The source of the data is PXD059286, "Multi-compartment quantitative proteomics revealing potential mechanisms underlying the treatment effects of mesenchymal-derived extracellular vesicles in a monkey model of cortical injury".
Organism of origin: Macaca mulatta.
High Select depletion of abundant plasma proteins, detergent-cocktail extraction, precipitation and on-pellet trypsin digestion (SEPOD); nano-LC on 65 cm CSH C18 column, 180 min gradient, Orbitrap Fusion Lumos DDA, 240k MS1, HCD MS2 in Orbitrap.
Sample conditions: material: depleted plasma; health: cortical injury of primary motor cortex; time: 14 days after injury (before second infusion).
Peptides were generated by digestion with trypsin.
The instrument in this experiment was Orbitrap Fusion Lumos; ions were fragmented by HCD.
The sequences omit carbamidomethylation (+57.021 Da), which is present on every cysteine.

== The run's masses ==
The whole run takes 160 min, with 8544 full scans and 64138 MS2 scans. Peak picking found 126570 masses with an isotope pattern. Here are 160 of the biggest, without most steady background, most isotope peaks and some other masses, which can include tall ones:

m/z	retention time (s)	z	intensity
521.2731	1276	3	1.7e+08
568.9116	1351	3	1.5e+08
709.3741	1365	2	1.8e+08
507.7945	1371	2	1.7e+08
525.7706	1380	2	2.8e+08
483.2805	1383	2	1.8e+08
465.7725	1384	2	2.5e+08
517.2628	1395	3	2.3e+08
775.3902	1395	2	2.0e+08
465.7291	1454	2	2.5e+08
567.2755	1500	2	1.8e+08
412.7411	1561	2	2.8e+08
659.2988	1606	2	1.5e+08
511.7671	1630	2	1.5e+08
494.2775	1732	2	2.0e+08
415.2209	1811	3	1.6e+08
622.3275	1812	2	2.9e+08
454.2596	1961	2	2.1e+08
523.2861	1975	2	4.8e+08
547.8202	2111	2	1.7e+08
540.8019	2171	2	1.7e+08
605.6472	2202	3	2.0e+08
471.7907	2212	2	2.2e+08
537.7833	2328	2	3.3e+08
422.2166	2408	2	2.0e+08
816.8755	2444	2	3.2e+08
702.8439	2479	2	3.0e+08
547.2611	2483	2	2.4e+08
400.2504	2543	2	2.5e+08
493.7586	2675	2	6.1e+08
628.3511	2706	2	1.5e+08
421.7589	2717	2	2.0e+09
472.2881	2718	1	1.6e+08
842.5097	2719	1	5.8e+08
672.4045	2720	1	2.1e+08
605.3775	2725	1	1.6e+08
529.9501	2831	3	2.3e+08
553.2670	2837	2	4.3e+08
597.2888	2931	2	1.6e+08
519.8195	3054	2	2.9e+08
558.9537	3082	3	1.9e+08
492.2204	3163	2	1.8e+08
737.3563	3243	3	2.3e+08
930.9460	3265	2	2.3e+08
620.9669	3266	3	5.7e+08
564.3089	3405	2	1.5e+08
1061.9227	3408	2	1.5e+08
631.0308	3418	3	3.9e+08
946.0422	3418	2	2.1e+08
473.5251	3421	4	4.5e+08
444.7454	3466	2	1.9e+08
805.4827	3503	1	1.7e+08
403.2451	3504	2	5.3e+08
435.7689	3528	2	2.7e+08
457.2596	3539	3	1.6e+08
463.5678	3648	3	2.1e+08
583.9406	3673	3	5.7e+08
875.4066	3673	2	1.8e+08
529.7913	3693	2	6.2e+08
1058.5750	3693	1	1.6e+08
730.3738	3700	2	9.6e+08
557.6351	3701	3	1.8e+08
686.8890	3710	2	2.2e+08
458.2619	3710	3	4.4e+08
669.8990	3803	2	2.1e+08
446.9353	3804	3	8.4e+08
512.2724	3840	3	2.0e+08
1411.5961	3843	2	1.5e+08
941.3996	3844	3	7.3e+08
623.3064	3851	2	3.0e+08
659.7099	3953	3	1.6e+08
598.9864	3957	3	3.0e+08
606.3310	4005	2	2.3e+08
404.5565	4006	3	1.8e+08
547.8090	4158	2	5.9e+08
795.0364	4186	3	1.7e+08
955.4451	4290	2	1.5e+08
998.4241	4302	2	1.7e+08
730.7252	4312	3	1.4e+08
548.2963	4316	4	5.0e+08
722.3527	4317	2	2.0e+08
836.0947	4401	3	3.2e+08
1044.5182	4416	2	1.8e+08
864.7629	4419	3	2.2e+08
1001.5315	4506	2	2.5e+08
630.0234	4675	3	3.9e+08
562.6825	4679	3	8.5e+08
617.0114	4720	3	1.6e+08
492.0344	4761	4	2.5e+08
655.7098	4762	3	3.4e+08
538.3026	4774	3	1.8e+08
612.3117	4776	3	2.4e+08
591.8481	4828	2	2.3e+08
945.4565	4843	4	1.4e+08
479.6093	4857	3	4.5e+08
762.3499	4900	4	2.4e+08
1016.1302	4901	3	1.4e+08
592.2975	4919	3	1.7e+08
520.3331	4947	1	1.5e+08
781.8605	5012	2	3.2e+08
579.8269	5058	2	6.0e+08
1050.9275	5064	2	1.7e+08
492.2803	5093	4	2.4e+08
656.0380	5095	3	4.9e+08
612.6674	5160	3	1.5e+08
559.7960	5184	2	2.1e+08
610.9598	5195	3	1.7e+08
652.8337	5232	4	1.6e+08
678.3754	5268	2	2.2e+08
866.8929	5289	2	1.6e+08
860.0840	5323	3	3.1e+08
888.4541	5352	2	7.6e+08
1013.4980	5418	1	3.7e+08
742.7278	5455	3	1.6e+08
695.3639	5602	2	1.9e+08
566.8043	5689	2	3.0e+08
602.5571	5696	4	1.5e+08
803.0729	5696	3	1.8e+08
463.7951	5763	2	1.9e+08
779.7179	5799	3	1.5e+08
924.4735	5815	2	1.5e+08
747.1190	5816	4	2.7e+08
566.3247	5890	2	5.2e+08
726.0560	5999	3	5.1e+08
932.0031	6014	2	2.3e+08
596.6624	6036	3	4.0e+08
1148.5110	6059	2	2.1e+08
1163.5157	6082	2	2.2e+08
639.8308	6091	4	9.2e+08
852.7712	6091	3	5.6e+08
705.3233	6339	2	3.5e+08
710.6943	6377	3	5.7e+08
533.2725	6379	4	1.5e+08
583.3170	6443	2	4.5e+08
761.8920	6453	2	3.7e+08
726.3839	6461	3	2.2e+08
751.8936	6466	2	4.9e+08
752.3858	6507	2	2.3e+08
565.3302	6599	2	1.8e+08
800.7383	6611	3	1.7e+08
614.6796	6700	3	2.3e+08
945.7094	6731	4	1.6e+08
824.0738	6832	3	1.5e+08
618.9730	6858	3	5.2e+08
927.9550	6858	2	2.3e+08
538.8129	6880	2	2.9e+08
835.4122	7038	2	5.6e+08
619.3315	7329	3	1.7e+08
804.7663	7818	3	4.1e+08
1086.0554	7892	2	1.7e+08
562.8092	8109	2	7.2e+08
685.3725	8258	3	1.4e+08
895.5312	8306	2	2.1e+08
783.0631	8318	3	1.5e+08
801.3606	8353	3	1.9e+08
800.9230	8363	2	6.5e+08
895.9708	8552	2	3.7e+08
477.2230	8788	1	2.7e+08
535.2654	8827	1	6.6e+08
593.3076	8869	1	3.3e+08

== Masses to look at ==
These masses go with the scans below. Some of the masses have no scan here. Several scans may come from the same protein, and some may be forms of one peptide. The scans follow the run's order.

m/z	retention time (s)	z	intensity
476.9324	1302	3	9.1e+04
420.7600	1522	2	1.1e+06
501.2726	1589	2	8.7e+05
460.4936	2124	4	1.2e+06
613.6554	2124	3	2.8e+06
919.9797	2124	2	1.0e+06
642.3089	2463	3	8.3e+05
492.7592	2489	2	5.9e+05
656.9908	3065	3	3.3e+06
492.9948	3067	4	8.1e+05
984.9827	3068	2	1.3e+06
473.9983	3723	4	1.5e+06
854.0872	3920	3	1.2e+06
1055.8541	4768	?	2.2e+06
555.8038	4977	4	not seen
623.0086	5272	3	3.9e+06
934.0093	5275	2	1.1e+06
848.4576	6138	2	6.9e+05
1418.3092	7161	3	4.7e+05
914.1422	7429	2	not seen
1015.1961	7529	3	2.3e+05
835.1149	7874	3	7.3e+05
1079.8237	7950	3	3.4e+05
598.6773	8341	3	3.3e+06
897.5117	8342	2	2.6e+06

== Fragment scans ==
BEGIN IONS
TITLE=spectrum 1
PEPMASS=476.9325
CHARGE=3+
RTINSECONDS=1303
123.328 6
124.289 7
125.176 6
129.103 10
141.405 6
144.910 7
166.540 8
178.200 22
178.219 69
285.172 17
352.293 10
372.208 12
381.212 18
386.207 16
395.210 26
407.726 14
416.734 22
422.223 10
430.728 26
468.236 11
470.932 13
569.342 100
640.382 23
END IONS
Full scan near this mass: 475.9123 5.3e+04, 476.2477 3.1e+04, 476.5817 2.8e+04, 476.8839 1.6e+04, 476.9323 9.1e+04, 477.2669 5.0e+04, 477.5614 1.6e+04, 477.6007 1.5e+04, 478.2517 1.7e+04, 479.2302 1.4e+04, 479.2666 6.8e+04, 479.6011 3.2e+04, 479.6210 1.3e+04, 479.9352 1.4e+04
What each peak is: y5 at 569.342; y5^2 at 285.172; y6 +A at 640.382; b6^2 at 395.210; b7^2 +A at 430.728; b6-18^2 at 386.207; precursor-18^3 at 470.932
Hits:
  EKRTHHAPLSPR - tentative, 60%

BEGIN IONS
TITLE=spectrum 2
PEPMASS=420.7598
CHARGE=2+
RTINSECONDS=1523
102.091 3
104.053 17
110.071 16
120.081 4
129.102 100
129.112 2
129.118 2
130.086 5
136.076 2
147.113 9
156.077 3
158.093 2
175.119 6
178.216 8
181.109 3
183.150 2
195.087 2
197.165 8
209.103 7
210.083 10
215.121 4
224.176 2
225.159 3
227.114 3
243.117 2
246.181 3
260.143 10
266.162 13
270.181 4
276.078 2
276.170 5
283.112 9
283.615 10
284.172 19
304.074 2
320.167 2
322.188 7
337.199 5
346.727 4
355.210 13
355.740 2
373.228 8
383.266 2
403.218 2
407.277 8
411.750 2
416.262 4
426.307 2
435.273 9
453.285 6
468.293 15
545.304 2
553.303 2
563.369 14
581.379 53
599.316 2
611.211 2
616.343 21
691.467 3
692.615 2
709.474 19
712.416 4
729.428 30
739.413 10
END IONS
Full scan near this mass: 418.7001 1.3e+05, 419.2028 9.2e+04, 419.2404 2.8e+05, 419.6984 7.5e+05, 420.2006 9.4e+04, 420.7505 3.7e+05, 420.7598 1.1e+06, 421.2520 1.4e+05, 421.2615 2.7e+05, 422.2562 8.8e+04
What each peak is: y1 +K at 147.113; y2 +H at 284.172; y3 +A at 355.210; y4 +L at 468.293; y5 +L at 581.379; y6 +K at 709.474; b2 +MK at 260.143; b3 +L at 373.228; y1-18 at 129.102; y1-17 at 130.086; y2-18 at 266.162; y3-18 at 337.199; y6-17^2 at 346.727; b2-17 at 243.117; int LAH at 322.188; int KLLA at 426.307; int LLAH at 435.273; immonium M at 104.053; immonium H at 110.071
Hits:
  MKLLAHK - confident, 99%

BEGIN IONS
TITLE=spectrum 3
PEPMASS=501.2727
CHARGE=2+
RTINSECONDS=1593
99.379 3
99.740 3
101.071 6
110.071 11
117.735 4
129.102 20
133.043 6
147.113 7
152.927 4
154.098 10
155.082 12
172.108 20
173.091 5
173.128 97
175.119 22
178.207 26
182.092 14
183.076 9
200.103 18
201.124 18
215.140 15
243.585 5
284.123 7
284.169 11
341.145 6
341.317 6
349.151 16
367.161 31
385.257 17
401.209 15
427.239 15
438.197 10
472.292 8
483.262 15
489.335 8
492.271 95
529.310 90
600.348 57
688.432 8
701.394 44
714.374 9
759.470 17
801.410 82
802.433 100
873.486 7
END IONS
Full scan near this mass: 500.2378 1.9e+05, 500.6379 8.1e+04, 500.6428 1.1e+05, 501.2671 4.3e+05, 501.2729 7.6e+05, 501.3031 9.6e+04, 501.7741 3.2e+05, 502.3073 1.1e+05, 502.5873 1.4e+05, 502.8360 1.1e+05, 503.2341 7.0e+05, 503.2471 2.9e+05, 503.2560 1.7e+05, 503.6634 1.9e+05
What each peak is: y1 +R at 175.119; y3 +PL at 385.257; y4 +S at 472.292; y5 +G at 529.310; y6 +A at 600.348; y7 +T at 701.394; y9 +AT at 873.486; b2 +QA at 200.103; b2-18 at 182.092; b2-17 at 183.076; b3-17 at 284.123; a1 at 101.071; a2 at 172.108; precursor-18^2 at 492.271; int AT-18 at 155.082; int AT at 173.091
Hits:
  QATTAGSPLR - confident, 99%

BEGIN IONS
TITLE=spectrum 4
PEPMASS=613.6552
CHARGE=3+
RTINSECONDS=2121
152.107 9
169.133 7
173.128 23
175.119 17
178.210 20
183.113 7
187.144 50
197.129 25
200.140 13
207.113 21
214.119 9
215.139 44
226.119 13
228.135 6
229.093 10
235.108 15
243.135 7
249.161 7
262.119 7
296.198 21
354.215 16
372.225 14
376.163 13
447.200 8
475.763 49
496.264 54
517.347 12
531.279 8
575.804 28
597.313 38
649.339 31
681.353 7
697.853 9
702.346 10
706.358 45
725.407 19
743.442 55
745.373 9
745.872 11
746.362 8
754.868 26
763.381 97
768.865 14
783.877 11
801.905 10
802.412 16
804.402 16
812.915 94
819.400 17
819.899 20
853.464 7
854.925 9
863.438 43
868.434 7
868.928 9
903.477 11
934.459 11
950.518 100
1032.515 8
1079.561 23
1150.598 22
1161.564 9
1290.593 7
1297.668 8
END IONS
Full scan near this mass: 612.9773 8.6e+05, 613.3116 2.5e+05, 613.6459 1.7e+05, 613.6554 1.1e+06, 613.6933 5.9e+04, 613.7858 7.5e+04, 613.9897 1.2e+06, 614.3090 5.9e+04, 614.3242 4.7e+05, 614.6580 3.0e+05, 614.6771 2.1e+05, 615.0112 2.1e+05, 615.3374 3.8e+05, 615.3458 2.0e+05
What each peak is: y1 +R at 175.119; y4 +PSH at 496.264; y5 +T at 597.313; y6 +K at 725.407; y7 +Q at 853.464; y8 +P at 950.518; y8^2 at 475.763; y9 +E at 1079.561; y10 +A at 1150.598; y10^2 at 575.804; y11 +F at 1297.668; y11^2 at 649.339; y12^2 +N at 706.358; y13^2 +N at 763.381; y14^2 +V at 812.915; y15^2 +T at 863.438; b2 +LT at 215.139; y9-18^2 at 531.279; y12-17^2 at 697.853; y13-17^2 at 754.868; y14-17^2 at 804.402; y15-17^2 at 854.925; b2-18 at 197.129; b3-18 at 296.198; a2 at 187.144; int VN at 214.119; int PQ at 226.119; int NN at 229.093; int NF at 262.119; int PQK at 354.215; int NNF at 376.163; int NNFA at 447.200
Hits:
  LTVNNFAEPQKTPSHR - confident, 99%
Apparently also in the isolation window: AKAYLEEECPETLRK/3 at m/z 612.98, with b2 at 200.140; y4 at 517.347; y6 at 743.442; y7 at 903.477; b8 at 934.459; y8 at 1032.515; y9 at 1161.564

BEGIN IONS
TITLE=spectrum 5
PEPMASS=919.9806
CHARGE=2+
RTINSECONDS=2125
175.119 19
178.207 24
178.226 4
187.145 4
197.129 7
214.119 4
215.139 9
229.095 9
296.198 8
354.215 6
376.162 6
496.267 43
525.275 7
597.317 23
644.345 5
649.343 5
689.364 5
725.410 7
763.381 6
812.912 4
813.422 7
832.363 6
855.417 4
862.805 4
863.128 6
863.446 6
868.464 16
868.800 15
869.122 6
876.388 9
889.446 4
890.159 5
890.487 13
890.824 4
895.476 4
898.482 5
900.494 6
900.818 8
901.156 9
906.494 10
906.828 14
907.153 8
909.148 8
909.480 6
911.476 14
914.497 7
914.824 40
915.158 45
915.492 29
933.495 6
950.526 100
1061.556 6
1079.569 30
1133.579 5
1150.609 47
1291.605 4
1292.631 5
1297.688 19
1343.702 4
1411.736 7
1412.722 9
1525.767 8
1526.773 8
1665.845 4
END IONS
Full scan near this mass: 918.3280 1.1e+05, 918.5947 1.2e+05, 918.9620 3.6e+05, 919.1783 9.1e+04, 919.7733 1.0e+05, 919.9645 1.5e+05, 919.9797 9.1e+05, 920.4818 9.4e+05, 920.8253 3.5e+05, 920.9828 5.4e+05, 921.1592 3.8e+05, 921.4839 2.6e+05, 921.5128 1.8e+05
Same neutral mass as scan 4, at another charge and at about the same time. Recurring here: scan 4's y8, y9, y10, y11, y11^2, y13^2, y14^2 and y15^2.
What each peak is: y1 +R at 175.119; y4 +PSH at 496.267; y5 +T at 597.317; y6 +K at 725.410; y8 +PQ at 950.526; y9 +E at 1079.569; y10 +A at 1150.609; y11 +F at 1297.688; y11^2 at 649.343; y12 +N at 1411.736; y13 +N at 1525.767; y13^2 at 763.381; y14^2 +V at 812.912; y15^2 +T at 863.446; b2 +LT at 215.139; b6 at 689.364; b8 +AE at 889.446; b12 at 1343.702; y8-17 at 933.495; y9-18 at 1061.556; y10-17 at 1133.579; b2-18 at 197.129; b3-18 at 296.198; b5-17 at 525.275; a2 at 187.145; precursor-17^2 at 911.476; int VN at 214.119; int NN at 229.095; int PQK at 354.215; int NNF at 376.162; y13 13C at 1526.773
Hits:
  LTVNNFAEPQKTPSHR - confident, 99%

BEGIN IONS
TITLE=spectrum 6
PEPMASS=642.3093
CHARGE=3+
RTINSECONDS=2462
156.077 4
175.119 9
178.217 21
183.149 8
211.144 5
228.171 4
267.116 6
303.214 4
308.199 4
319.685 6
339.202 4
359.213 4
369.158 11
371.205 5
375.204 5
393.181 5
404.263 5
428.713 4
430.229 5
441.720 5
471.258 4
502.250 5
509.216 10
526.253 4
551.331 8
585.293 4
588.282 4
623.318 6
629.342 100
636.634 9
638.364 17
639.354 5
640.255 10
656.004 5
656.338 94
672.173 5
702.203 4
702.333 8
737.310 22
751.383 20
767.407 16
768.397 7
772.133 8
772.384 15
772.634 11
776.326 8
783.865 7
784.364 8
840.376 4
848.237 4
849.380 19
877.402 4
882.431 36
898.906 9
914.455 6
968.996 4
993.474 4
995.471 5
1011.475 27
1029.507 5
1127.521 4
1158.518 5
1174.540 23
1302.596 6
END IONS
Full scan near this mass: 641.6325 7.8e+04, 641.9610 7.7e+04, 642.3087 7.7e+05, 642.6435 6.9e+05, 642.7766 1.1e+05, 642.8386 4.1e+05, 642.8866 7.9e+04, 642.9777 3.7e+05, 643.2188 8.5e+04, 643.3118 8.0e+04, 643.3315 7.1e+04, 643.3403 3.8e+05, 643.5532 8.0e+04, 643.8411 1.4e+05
What each peak is: y1 +R at 175.119; y2 +K at 303.214; y3 +T at 404.263; y4 +F at 551.331; y5 +S at 638.364; y5^2 at 319.685; y6 +E at 767.407; y7 +D at 882.431; y7^2 at 441.720; y8 +E at 1011.475; y9 +Y at 1174.540; y10 +Q at 1302.596; y11^2 +T at 702.333; y12^2 +Y at 783.865; y13^2 +M at 849.380; y14^2 +V at 898.906; b2 +KV at 228.171; b3 +M at 359.213; b5 +YT at 623.318; b6 +Q at 751.383; b7 +Y at 914.455; b9 +ED at 1158.518; y6-18^2 at 375.204; y8-18 at 993.474; y13-18^2 at 840.376; b2-17 at 211.144; precursor-17^3 at 636.634; int YTQ at 393.181; y12^2 13C at 784.364
Hits:
  KVMYTQYEDESFTKR - confident, 99%

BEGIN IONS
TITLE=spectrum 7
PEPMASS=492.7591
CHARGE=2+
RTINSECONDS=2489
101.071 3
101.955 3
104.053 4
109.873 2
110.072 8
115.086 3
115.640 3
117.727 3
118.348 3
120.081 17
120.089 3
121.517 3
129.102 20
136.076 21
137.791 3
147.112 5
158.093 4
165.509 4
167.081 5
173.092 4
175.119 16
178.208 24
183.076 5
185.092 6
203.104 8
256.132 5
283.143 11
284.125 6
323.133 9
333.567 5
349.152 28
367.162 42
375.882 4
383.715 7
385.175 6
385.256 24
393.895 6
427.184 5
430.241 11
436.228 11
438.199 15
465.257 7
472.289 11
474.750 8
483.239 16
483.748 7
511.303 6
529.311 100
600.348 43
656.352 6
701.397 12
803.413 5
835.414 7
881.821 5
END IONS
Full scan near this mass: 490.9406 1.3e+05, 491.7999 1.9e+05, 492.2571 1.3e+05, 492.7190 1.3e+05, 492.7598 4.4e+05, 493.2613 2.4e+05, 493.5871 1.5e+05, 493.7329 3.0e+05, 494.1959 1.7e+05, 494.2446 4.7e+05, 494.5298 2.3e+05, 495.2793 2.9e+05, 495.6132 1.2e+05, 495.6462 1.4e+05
Compared with scan 3, the neutral mass is about 17.03 Da lighter. The peaks in common include that scan's y1, y3, y4, y5, y6 and y7. Shifted by that mass: that scan's b2 to 183.076.
What each peak is: y1 +R at 175.119; y3 +PL at 385.256; y4 +S at 472.289; y5 +G at 529.311; y6 +A at 600.348; y7 +T at 701.397; b2 +[Gln->pyro-Glu]-QA at 183.076; b3 +T at 284.125; b4 +T at 385.175; y1-17 at 158.093; y5-18 at 511.303; b4-18 at 367.162; b5-18 at 438.199; a3 at 256.132; int SP-18 at 167.081; int AT at 173.092; int SP at 185.092; int TT at 203.104; immonium Q at 101.071
Hits:
  [Gln->pyro-Glu]-QATTAGSPLR - confident, 99%

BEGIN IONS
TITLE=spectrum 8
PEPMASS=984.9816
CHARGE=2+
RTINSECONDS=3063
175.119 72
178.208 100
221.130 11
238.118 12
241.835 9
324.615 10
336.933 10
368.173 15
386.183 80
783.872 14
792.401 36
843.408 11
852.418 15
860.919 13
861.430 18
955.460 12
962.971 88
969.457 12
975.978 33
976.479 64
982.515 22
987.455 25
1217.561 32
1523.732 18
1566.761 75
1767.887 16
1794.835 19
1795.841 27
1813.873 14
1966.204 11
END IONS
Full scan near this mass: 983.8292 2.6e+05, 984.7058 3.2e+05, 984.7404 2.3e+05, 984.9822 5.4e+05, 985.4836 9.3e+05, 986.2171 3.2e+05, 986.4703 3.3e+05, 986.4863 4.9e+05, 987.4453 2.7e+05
What each peak is: y1 +R at 175.119; y8 at 987.455; y10 +TE at 1217.561; y13^2 +PLR at 792.401; y14^2 +H at 860.919; b3 +TFH at 386.183; b8 at 982.515; b15 at 1794.835; y8-18 at 969.457; y13-17 at 1566.761; y13-17^2 at 783.872; y14-17^2 at 852.418; b3-18 at 368.173; a2 at 221.130; precursor-18^2 at 975.978; precursor-17^2 at 976.479; b15 13C at 1795.841
Hits:
  TFHPLRTEAYNTFSER - fairly confident, 90%

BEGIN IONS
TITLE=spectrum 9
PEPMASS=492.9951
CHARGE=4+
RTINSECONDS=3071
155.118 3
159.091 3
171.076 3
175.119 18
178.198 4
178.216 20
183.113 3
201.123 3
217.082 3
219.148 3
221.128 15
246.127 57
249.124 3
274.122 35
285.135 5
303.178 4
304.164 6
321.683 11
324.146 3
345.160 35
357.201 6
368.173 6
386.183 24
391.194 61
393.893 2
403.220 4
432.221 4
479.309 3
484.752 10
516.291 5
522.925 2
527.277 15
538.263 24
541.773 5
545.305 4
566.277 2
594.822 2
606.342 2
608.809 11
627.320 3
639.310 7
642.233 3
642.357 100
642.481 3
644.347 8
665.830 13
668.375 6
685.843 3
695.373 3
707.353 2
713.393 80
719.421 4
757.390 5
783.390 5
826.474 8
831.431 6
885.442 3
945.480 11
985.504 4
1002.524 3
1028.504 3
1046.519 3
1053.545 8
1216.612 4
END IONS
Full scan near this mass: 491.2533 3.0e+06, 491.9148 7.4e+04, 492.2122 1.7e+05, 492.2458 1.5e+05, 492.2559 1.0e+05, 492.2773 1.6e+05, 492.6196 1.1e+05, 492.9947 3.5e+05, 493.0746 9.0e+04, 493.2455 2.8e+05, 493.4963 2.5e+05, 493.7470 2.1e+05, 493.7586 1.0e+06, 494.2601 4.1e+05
What each peak is: y1 +R at 175.119; y2 +E at 304.164; y3 +S at 391.194; y4 +F at 538.263; y5 +T at 639.310; b2 +TF at 249.124; b3 +H at 386.183; b9 at 1053.545; b9^2 at 527.277; b10 +Y at 1216.612; b10^2 at 608.809; b11^2 +N at 665.830; y13-18^2 at 783.390; b3-18 at 368.173; b12-18^2 at 707.353; a2 at 221.128; int PLRTEA at 668.375
Hits:
  TFHPLRTEAYNTFSER - confident, 99%
Apparently also in the isolation window: CLAPLEGAR/2 at m/z 493.76, with b2 at 274.122; y3 at 303.178; b3 at 345.160; y4 at 432.221; y5 at 545.305; y6 at 642.357; y7 at 713.393; y8 at 826.474

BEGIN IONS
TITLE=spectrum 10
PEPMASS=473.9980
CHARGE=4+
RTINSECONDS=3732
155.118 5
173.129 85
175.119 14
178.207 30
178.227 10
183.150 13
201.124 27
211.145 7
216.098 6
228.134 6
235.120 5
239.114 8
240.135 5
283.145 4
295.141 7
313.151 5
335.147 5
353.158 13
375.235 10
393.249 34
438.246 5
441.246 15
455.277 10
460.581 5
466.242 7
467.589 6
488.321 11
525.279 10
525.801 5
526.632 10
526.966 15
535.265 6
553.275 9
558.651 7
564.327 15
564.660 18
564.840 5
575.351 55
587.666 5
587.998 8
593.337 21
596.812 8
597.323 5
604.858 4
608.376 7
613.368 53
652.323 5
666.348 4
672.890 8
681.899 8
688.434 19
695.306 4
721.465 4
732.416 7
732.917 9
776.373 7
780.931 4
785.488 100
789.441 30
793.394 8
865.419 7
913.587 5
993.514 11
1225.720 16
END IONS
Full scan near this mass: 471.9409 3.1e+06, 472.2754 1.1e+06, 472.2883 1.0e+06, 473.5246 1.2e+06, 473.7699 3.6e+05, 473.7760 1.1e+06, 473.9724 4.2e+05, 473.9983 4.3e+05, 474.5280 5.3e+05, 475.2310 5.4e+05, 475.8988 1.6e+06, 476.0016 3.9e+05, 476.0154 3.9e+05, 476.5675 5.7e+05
What each peak is: y5 at 608.376; y6 +I at 721.465; y9^2 +SNQ at 525.801; b2 +SQ at 216.098; b3 +H at 353.158; b4 +L at 466.242; b6 +DN at 695.306; b3-18 at 335.147; a4 at 438.246
Hits:
  SQHLDNFSNQIGKLYK as its M+1 isotope - fairly confident, 90%

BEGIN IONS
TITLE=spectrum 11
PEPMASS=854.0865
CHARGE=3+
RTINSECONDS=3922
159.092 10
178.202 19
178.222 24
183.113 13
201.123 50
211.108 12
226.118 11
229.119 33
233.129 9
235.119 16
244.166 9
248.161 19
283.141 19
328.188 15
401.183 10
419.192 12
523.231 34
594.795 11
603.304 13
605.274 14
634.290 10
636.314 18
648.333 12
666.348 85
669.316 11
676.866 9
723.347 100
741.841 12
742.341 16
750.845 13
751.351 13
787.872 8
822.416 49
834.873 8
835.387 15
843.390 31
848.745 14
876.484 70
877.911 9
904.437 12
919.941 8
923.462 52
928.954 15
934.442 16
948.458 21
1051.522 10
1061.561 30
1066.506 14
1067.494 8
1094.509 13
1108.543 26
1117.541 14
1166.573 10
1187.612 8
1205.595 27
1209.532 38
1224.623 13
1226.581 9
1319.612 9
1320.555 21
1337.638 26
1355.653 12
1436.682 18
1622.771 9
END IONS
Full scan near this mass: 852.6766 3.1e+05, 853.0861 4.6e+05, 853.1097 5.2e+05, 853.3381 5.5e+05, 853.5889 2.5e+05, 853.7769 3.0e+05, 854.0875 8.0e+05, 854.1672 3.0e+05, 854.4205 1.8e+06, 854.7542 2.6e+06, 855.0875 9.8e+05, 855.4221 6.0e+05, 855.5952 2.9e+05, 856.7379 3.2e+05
What each peak is: y4 at 523.231; y5 +I at 636.314; y6 +S at 723.347; y7 +V at 822.416; y8 +T at 923.462; y9 +Q at 1051.522; y10 +G at 1108.543; y11 +P at 1205.595; y11^2 at 603.304; y14 +SGS at 1436.682; y16 +SV at 1622.771; y18^2 +PH at 928.954; y22^2 at 1166.573; b2 +EV at 229.119; b3 +V at 328.188; b13 at 1355.653; y18-18^2 at 919.941; b2-18 at 211.108; b13-18 at 1337.638; a2 at 201.123; int QP at 226.118; int PH at 235.119; int PGQ at 283.141
Hits:
  EVVFTQPHSVSGSPGQTVSISCTR - leaning, 75%

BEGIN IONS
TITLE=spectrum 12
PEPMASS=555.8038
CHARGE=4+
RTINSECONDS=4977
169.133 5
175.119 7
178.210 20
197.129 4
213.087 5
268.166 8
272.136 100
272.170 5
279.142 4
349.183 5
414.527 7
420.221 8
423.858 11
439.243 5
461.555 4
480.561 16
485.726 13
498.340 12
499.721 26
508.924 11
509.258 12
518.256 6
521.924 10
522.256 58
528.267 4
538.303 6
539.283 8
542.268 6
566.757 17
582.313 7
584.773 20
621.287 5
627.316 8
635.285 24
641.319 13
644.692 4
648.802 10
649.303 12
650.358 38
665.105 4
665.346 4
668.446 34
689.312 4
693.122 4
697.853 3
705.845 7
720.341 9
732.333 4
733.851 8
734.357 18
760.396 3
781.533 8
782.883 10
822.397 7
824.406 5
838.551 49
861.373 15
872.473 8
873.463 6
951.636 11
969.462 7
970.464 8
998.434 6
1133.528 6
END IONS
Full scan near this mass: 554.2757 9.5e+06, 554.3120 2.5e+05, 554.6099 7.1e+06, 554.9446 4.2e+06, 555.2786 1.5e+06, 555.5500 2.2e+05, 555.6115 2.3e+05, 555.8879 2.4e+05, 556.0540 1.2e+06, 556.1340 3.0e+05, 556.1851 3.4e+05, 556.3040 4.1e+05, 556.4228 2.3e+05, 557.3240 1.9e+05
What each peak is: y1 +R at 175.119; y4 +PII at 498.340; y6 +LG at 668.446; y7 +I at 781.533; y8 +G at 838.551; y9 +L at 951.636; y17^3 at 650.358; b2 +RD at 272.136; b5 +PRG at 582.313; b9^2 at 566.757; b10^2 +H at 635.285; b10^3 at 423.858; b11^3 +L at 461.555; b12^2 +G at 720.341; b12^3 at 480.561; b13^3 +I at 518.256; int DP at 213.087; int LGP at 268.166; int PRGEYE at 732.333
Hits:
  RDPRGEYEEHLGILGPIIR - confident, 99%

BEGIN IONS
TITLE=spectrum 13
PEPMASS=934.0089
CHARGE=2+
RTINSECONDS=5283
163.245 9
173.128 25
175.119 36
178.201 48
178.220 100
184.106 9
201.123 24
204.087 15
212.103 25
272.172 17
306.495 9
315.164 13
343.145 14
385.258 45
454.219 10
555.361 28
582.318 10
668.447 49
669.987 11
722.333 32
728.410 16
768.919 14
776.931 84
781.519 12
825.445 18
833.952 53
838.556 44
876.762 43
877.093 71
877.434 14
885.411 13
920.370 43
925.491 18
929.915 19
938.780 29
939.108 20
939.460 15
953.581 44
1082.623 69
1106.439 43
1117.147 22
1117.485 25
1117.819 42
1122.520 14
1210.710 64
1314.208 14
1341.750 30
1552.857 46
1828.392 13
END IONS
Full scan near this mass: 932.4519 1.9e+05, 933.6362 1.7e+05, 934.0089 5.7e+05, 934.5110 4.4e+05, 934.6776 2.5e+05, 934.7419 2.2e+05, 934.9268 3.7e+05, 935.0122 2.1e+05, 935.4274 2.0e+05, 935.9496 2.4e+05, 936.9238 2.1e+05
What each peak is: y1 +R at 175.119; y5 at 555.361; y6 +L at 668.447; y7 +I at 781.519; y8 +G at 838.556; y9 +D at 953.581; y10 +E at 1082.623; y11 +K at 1210.710; y12 +M at 1341.750; y13^2 +N at 728.410; y14 +P at 1552.857; y14^2 at 776.931; y15^2 +N at 833.952; b2 +TV at 201.123; b3 +N at 315.164; y15-17^2 at 825.445; a2 at 173.128; precursor-17^2 at 925.491; int NP at 212.103; int PNM at 343.145
Hits:
  TVNPNMKEDGILGPIIR - confident, 99%

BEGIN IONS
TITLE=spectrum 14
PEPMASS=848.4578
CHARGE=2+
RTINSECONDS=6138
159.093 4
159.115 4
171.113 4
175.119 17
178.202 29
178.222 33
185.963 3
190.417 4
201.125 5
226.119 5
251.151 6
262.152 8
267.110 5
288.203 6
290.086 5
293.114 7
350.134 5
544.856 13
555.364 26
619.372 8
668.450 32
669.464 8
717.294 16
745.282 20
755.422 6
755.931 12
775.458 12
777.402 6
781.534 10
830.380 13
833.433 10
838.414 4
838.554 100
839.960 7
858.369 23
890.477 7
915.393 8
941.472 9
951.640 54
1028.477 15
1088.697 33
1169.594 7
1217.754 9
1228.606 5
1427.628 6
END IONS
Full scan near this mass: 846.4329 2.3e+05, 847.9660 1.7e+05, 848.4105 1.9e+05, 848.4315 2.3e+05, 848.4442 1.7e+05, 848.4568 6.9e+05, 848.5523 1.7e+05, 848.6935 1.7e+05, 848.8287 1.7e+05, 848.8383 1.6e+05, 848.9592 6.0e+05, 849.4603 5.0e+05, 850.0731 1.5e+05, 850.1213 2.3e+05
Against scan 12, the neutral mass is about 524.29 Da lighter. Shared peaks include scan 12's y1, y6, y7, y8 and y9.
What each peak is: y1 +R at 175.119; y2 +I at 288.203; y5 +GPI at 555.364; y6 +L at 668.450; y7 +I at 781.534; y8 +G at 838.554; y9 +L at 951.640; y10 +H at 1088.697; y10^2 at 544.856; y11 +E at 1217.754; y13^2 +YE at 755.422; b3 +GEY at 350.134; b6 +EEH at 745.282; b7 +L at 858.369; b8 +G at 915.393; b9 +I at 1028.477; precursor-17^2 at 839.960; int LG at 171.113; int HL at 251.151; int EH at 267.110; int EY at 293.114
Hits:
  GEYEEHLGILGPIIR - confident, 99%

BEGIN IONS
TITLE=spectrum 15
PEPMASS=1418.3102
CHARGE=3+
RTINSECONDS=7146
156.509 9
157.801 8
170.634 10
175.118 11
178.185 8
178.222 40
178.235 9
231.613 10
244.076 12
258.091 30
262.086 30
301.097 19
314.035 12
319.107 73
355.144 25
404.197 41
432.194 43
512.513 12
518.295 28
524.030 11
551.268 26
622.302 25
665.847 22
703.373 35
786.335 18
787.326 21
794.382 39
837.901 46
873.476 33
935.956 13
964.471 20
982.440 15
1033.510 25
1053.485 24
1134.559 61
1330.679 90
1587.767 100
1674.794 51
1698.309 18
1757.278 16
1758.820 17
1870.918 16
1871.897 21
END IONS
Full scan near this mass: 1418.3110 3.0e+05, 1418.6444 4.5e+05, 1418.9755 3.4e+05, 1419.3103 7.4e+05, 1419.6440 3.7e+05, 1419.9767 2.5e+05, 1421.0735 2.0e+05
What each peak is: no assignments
Hits: no reliable match

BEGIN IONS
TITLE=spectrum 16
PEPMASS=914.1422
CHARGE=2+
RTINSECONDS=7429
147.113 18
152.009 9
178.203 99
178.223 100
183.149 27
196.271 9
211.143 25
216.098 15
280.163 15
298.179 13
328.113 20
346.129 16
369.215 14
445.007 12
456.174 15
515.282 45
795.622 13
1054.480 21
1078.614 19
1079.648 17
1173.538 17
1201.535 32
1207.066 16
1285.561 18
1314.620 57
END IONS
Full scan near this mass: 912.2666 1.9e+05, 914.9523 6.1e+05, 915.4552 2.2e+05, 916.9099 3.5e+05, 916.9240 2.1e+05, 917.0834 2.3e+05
What each peak is: no assignments
Hits: none found

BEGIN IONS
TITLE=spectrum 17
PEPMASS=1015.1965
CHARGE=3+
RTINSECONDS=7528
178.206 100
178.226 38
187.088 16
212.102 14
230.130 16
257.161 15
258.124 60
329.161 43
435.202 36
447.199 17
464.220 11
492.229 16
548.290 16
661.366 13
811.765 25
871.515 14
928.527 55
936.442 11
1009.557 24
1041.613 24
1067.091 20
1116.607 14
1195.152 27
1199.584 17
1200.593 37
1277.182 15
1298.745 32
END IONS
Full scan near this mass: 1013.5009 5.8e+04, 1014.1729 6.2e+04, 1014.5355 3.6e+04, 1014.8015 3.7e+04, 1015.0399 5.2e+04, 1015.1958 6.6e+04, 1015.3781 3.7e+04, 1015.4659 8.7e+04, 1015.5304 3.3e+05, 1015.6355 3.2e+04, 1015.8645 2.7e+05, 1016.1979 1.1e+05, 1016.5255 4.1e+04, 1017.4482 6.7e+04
What each peak is: y3 +CQK at 435.202; y4 +I at 548.290; y5 +L at 661.366; y7 +PL at 871.515; y8 +G at 928.527; y9 +I at 1041.613; y12 +SGL at 1298.745; y18^2 at 1009.557; y22^2 at 1195.152; b2 +AW at 258.124; b3 +A at 329.161; b4 +Y at 492.229; y2-18 at 257.161; b17-18^2 at 936.442; a2 at 230.130; int NP at 212.102
Hits:
  AWAYYSAVNPEKDIHSGLIGPLLICQK - fairly confident, 90%

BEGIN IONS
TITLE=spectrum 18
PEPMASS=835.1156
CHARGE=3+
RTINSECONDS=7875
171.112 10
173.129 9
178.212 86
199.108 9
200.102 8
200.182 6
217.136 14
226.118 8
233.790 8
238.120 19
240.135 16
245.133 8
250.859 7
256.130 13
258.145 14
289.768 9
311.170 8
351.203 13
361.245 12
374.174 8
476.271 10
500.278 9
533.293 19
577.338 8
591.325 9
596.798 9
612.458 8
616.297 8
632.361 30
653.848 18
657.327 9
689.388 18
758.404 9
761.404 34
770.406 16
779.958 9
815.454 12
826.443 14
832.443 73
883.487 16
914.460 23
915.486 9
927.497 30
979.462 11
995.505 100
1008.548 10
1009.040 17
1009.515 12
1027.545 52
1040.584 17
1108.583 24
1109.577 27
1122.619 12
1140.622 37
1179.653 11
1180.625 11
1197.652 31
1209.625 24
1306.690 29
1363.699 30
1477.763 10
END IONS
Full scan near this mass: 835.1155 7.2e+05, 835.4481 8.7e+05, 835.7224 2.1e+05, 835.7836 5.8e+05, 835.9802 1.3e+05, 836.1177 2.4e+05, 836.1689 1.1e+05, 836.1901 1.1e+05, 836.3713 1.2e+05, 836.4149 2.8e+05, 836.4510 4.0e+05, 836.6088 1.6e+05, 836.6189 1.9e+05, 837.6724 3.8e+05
What each peak is: y3 +TIK at 361.245; y4 +D at 476.271; y5 +G at 533.293; y6 +V at 632.361; y7 +E at 761.404; y8 +A at 832.443; y9 +Y at 995.505; y10 +L at 1108.583; y11 +T at 1209.625; y12 +P at 1306.690; y12^2 at 653.848; y13 +G at 1363.699; b2 +EK at 258.145; b6 at 657.327; b7 +I at 770.406; b9 +SG at 914.460; b10 +L at 1027.545; b11 +L at 1140.622; b12 +G at 1197.652; b2-18 at 240.135; b11-18 at 1122.619; b12-17 at 1180.625; b18-18^2 at 927.497; int GL at 171.112; int PT at 199.108; int PQ at 226.118; int GPT-18 at 238.120; int GPT at 256.130
Hits:
  EKPQSSISGLLGPTLYAEVGDTIK - confident, 99%

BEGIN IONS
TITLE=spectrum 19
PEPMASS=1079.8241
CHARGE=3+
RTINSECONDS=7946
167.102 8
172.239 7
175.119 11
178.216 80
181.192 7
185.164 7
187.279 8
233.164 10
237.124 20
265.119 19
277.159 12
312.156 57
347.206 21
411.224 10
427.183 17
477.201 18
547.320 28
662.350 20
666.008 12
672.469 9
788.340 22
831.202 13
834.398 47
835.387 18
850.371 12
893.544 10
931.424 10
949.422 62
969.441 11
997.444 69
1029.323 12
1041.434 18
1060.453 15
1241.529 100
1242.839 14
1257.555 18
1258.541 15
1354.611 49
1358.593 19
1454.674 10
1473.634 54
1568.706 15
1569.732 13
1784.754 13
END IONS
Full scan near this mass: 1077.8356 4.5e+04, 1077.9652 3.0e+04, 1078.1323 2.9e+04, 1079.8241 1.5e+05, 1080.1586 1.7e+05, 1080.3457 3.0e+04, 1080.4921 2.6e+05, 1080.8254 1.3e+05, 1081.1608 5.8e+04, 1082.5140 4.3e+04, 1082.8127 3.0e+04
What each peak is: y1 +R at 175.119; y3 +AT at 347.206; y5 +TV at 547.320; y6 +D at 662.350; y8 +GD at 834.398; y9 +D at 949.422; y11 +YE at 1241.529; y12 +L at 1354.611; y14 +DV at 1568.706; b2 +TY at 265.119; b7 at 850.371; b8 +F at 997.444; b10 +PY at 1257.555; b11 +T at 1358.593; b12 +D at 1473.634; b14^2 +PV at 835.387; y10-18 at 1060.453; a2 at 237.124; a8 at 969.441; int DPV at 312.156; int PVDV at 411.224; int DPVD at 427.183; int PYTD at 477.201
Hits:
  TYIYDHGFPYTDPVDVLYEDGDDTVATR - confident, 99%

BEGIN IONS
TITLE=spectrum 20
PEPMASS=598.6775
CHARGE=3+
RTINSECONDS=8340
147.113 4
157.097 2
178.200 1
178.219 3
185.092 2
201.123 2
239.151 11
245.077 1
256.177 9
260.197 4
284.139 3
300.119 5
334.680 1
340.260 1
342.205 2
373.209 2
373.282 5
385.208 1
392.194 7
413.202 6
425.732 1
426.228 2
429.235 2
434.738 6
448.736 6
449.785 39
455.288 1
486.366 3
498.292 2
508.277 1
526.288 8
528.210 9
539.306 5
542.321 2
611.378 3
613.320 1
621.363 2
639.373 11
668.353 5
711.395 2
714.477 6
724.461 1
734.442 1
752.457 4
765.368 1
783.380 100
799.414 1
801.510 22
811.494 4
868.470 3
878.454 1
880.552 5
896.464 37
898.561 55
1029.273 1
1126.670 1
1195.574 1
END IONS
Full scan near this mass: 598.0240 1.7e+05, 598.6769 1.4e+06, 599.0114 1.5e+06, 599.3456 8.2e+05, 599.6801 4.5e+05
What each peak is: y1 +K at 147.113; y2 +L at 260.197; y3 +L at 373.282; y4 +L at 486.366; y6 +DL at 714.477; y7 +S at 801.510; y8 +P at 898.561; y8^2 at 449.785; y10 +DL at 1126.670; b2 +VR at 256.177; b4 +PW at 539.306; b5 +E at 668.353; b5^2 at 334.680; b6 +D at 783.380; b6^2 at 392.194; b7 +L at 896.464; b7^2 at 448.736; b10 +PSD at 1195.574; y8-18 at 880.552; b2-17 at 239.151; b6-18 at 765.368; b7-18 at 878.454; a7 at 868.470; int PS-28 at 157.097; int PS at 185.092; int ED at 245.077; int PW at 284.139; int PSD at 300.119; int LLL at 340.260; int DLL at 342.205; int DLPS at 413.202; int SDLL at 429.235; int DLLL at 455.288; int PSDLL at 526.288; int PWED at 528.210; int PSDLLL at 639.373
Hits:
  VRPWEDLPSDLLLLK - confident, 99%

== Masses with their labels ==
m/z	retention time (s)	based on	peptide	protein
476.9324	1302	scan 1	EKRTHHAPLSPR (uncertain)	Coagulation factor V (G7MFA4), if the peptide is right
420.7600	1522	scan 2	MKLLAHK	Coagulation factor V (G7MFA4)
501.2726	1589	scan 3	QATTAGSPLR	Coagulation factor V (G7MFA4)
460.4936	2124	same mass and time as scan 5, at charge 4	LTVNNFAEPQKTPSHR	Coagulation factor V (G7MFA4)
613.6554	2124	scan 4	LTVNNFAEPQKTPSHR	Coagulation factor V (G7MFA4)
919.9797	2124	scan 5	LTVNNFAEPQKTPSHR	Coagulation factor V (G7MFA4)
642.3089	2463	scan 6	KVMYTQYEDESFTKR	Coagulation factor V (G7MFA4)
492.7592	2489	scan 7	[Gln->pyro-Glu]-QATTAGSPLR	Coagulation factor V (G7MFA4)
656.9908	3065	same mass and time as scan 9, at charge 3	TFHPLRTEAYNTFSER	Coagulation factor V (G7MFA4)
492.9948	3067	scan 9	TFHPLRTEAYNTFSER	Coagulation factor V (G7MFA4)
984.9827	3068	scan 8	TFHPLRTEAYNTFSER	Coagulation factor V (G7MFA4)
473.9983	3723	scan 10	SQHLDNFSNQIGKLYK as its M+1 isotope	Coagulation factor V (G7MFA4)
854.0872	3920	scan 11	EVVFTQPHSVSGSPGQTVSISCTR (uncertain)	-
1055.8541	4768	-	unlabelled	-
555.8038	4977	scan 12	RDPRGEYEEHLGILGPIIR	Coagulation factor V (G7MFA4)
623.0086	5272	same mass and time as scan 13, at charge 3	TVNPNMKEDGILGPIIR	Coagulation factor V (G7MFA4)
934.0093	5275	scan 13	TVNPNMKEDGILGPIIR	Coagulation factor V (G7MFA4)
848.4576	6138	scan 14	GEYEEHLGILGPIIR	Coagulation factor V (G7MFA4)
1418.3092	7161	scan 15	unlabelled	-
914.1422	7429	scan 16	unlabelled	-
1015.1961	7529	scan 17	AWAYYSAVNPEKDIHSGLIGPLLICQK	Coagulation factor V (G7MFA4)
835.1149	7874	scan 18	EKPQSSISGLLGPTLYAEVGDTIK	Coagulation factor V (G7MFA4)
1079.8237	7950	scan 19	TYIYDHGFPYTDPVDVLYEDGDDTVATR	LCAT
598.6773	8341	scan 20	VRPWEDLPSDLLLLK	Coagulation factor V (G7MFA4)
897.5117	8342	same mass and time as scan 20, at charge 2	VRPWEDLPSDLLLLK	Coagulation factor V (G7MFA4)

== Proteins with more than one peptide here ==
- Scans 2, 3, 4, 5, 6, 7, 8, 9, 10, 12, 13, 14, 17, 18 and 20: 12 peptides of Coagulation factor V (EGK_01948, G7MFA4). These scans cover residues 76-99, 377-424, 791-816, 888-894, 909-923, 1035-1050, 1602-1620 and 1698-1724 of its 2195 residues. Scan 1 may belong here too.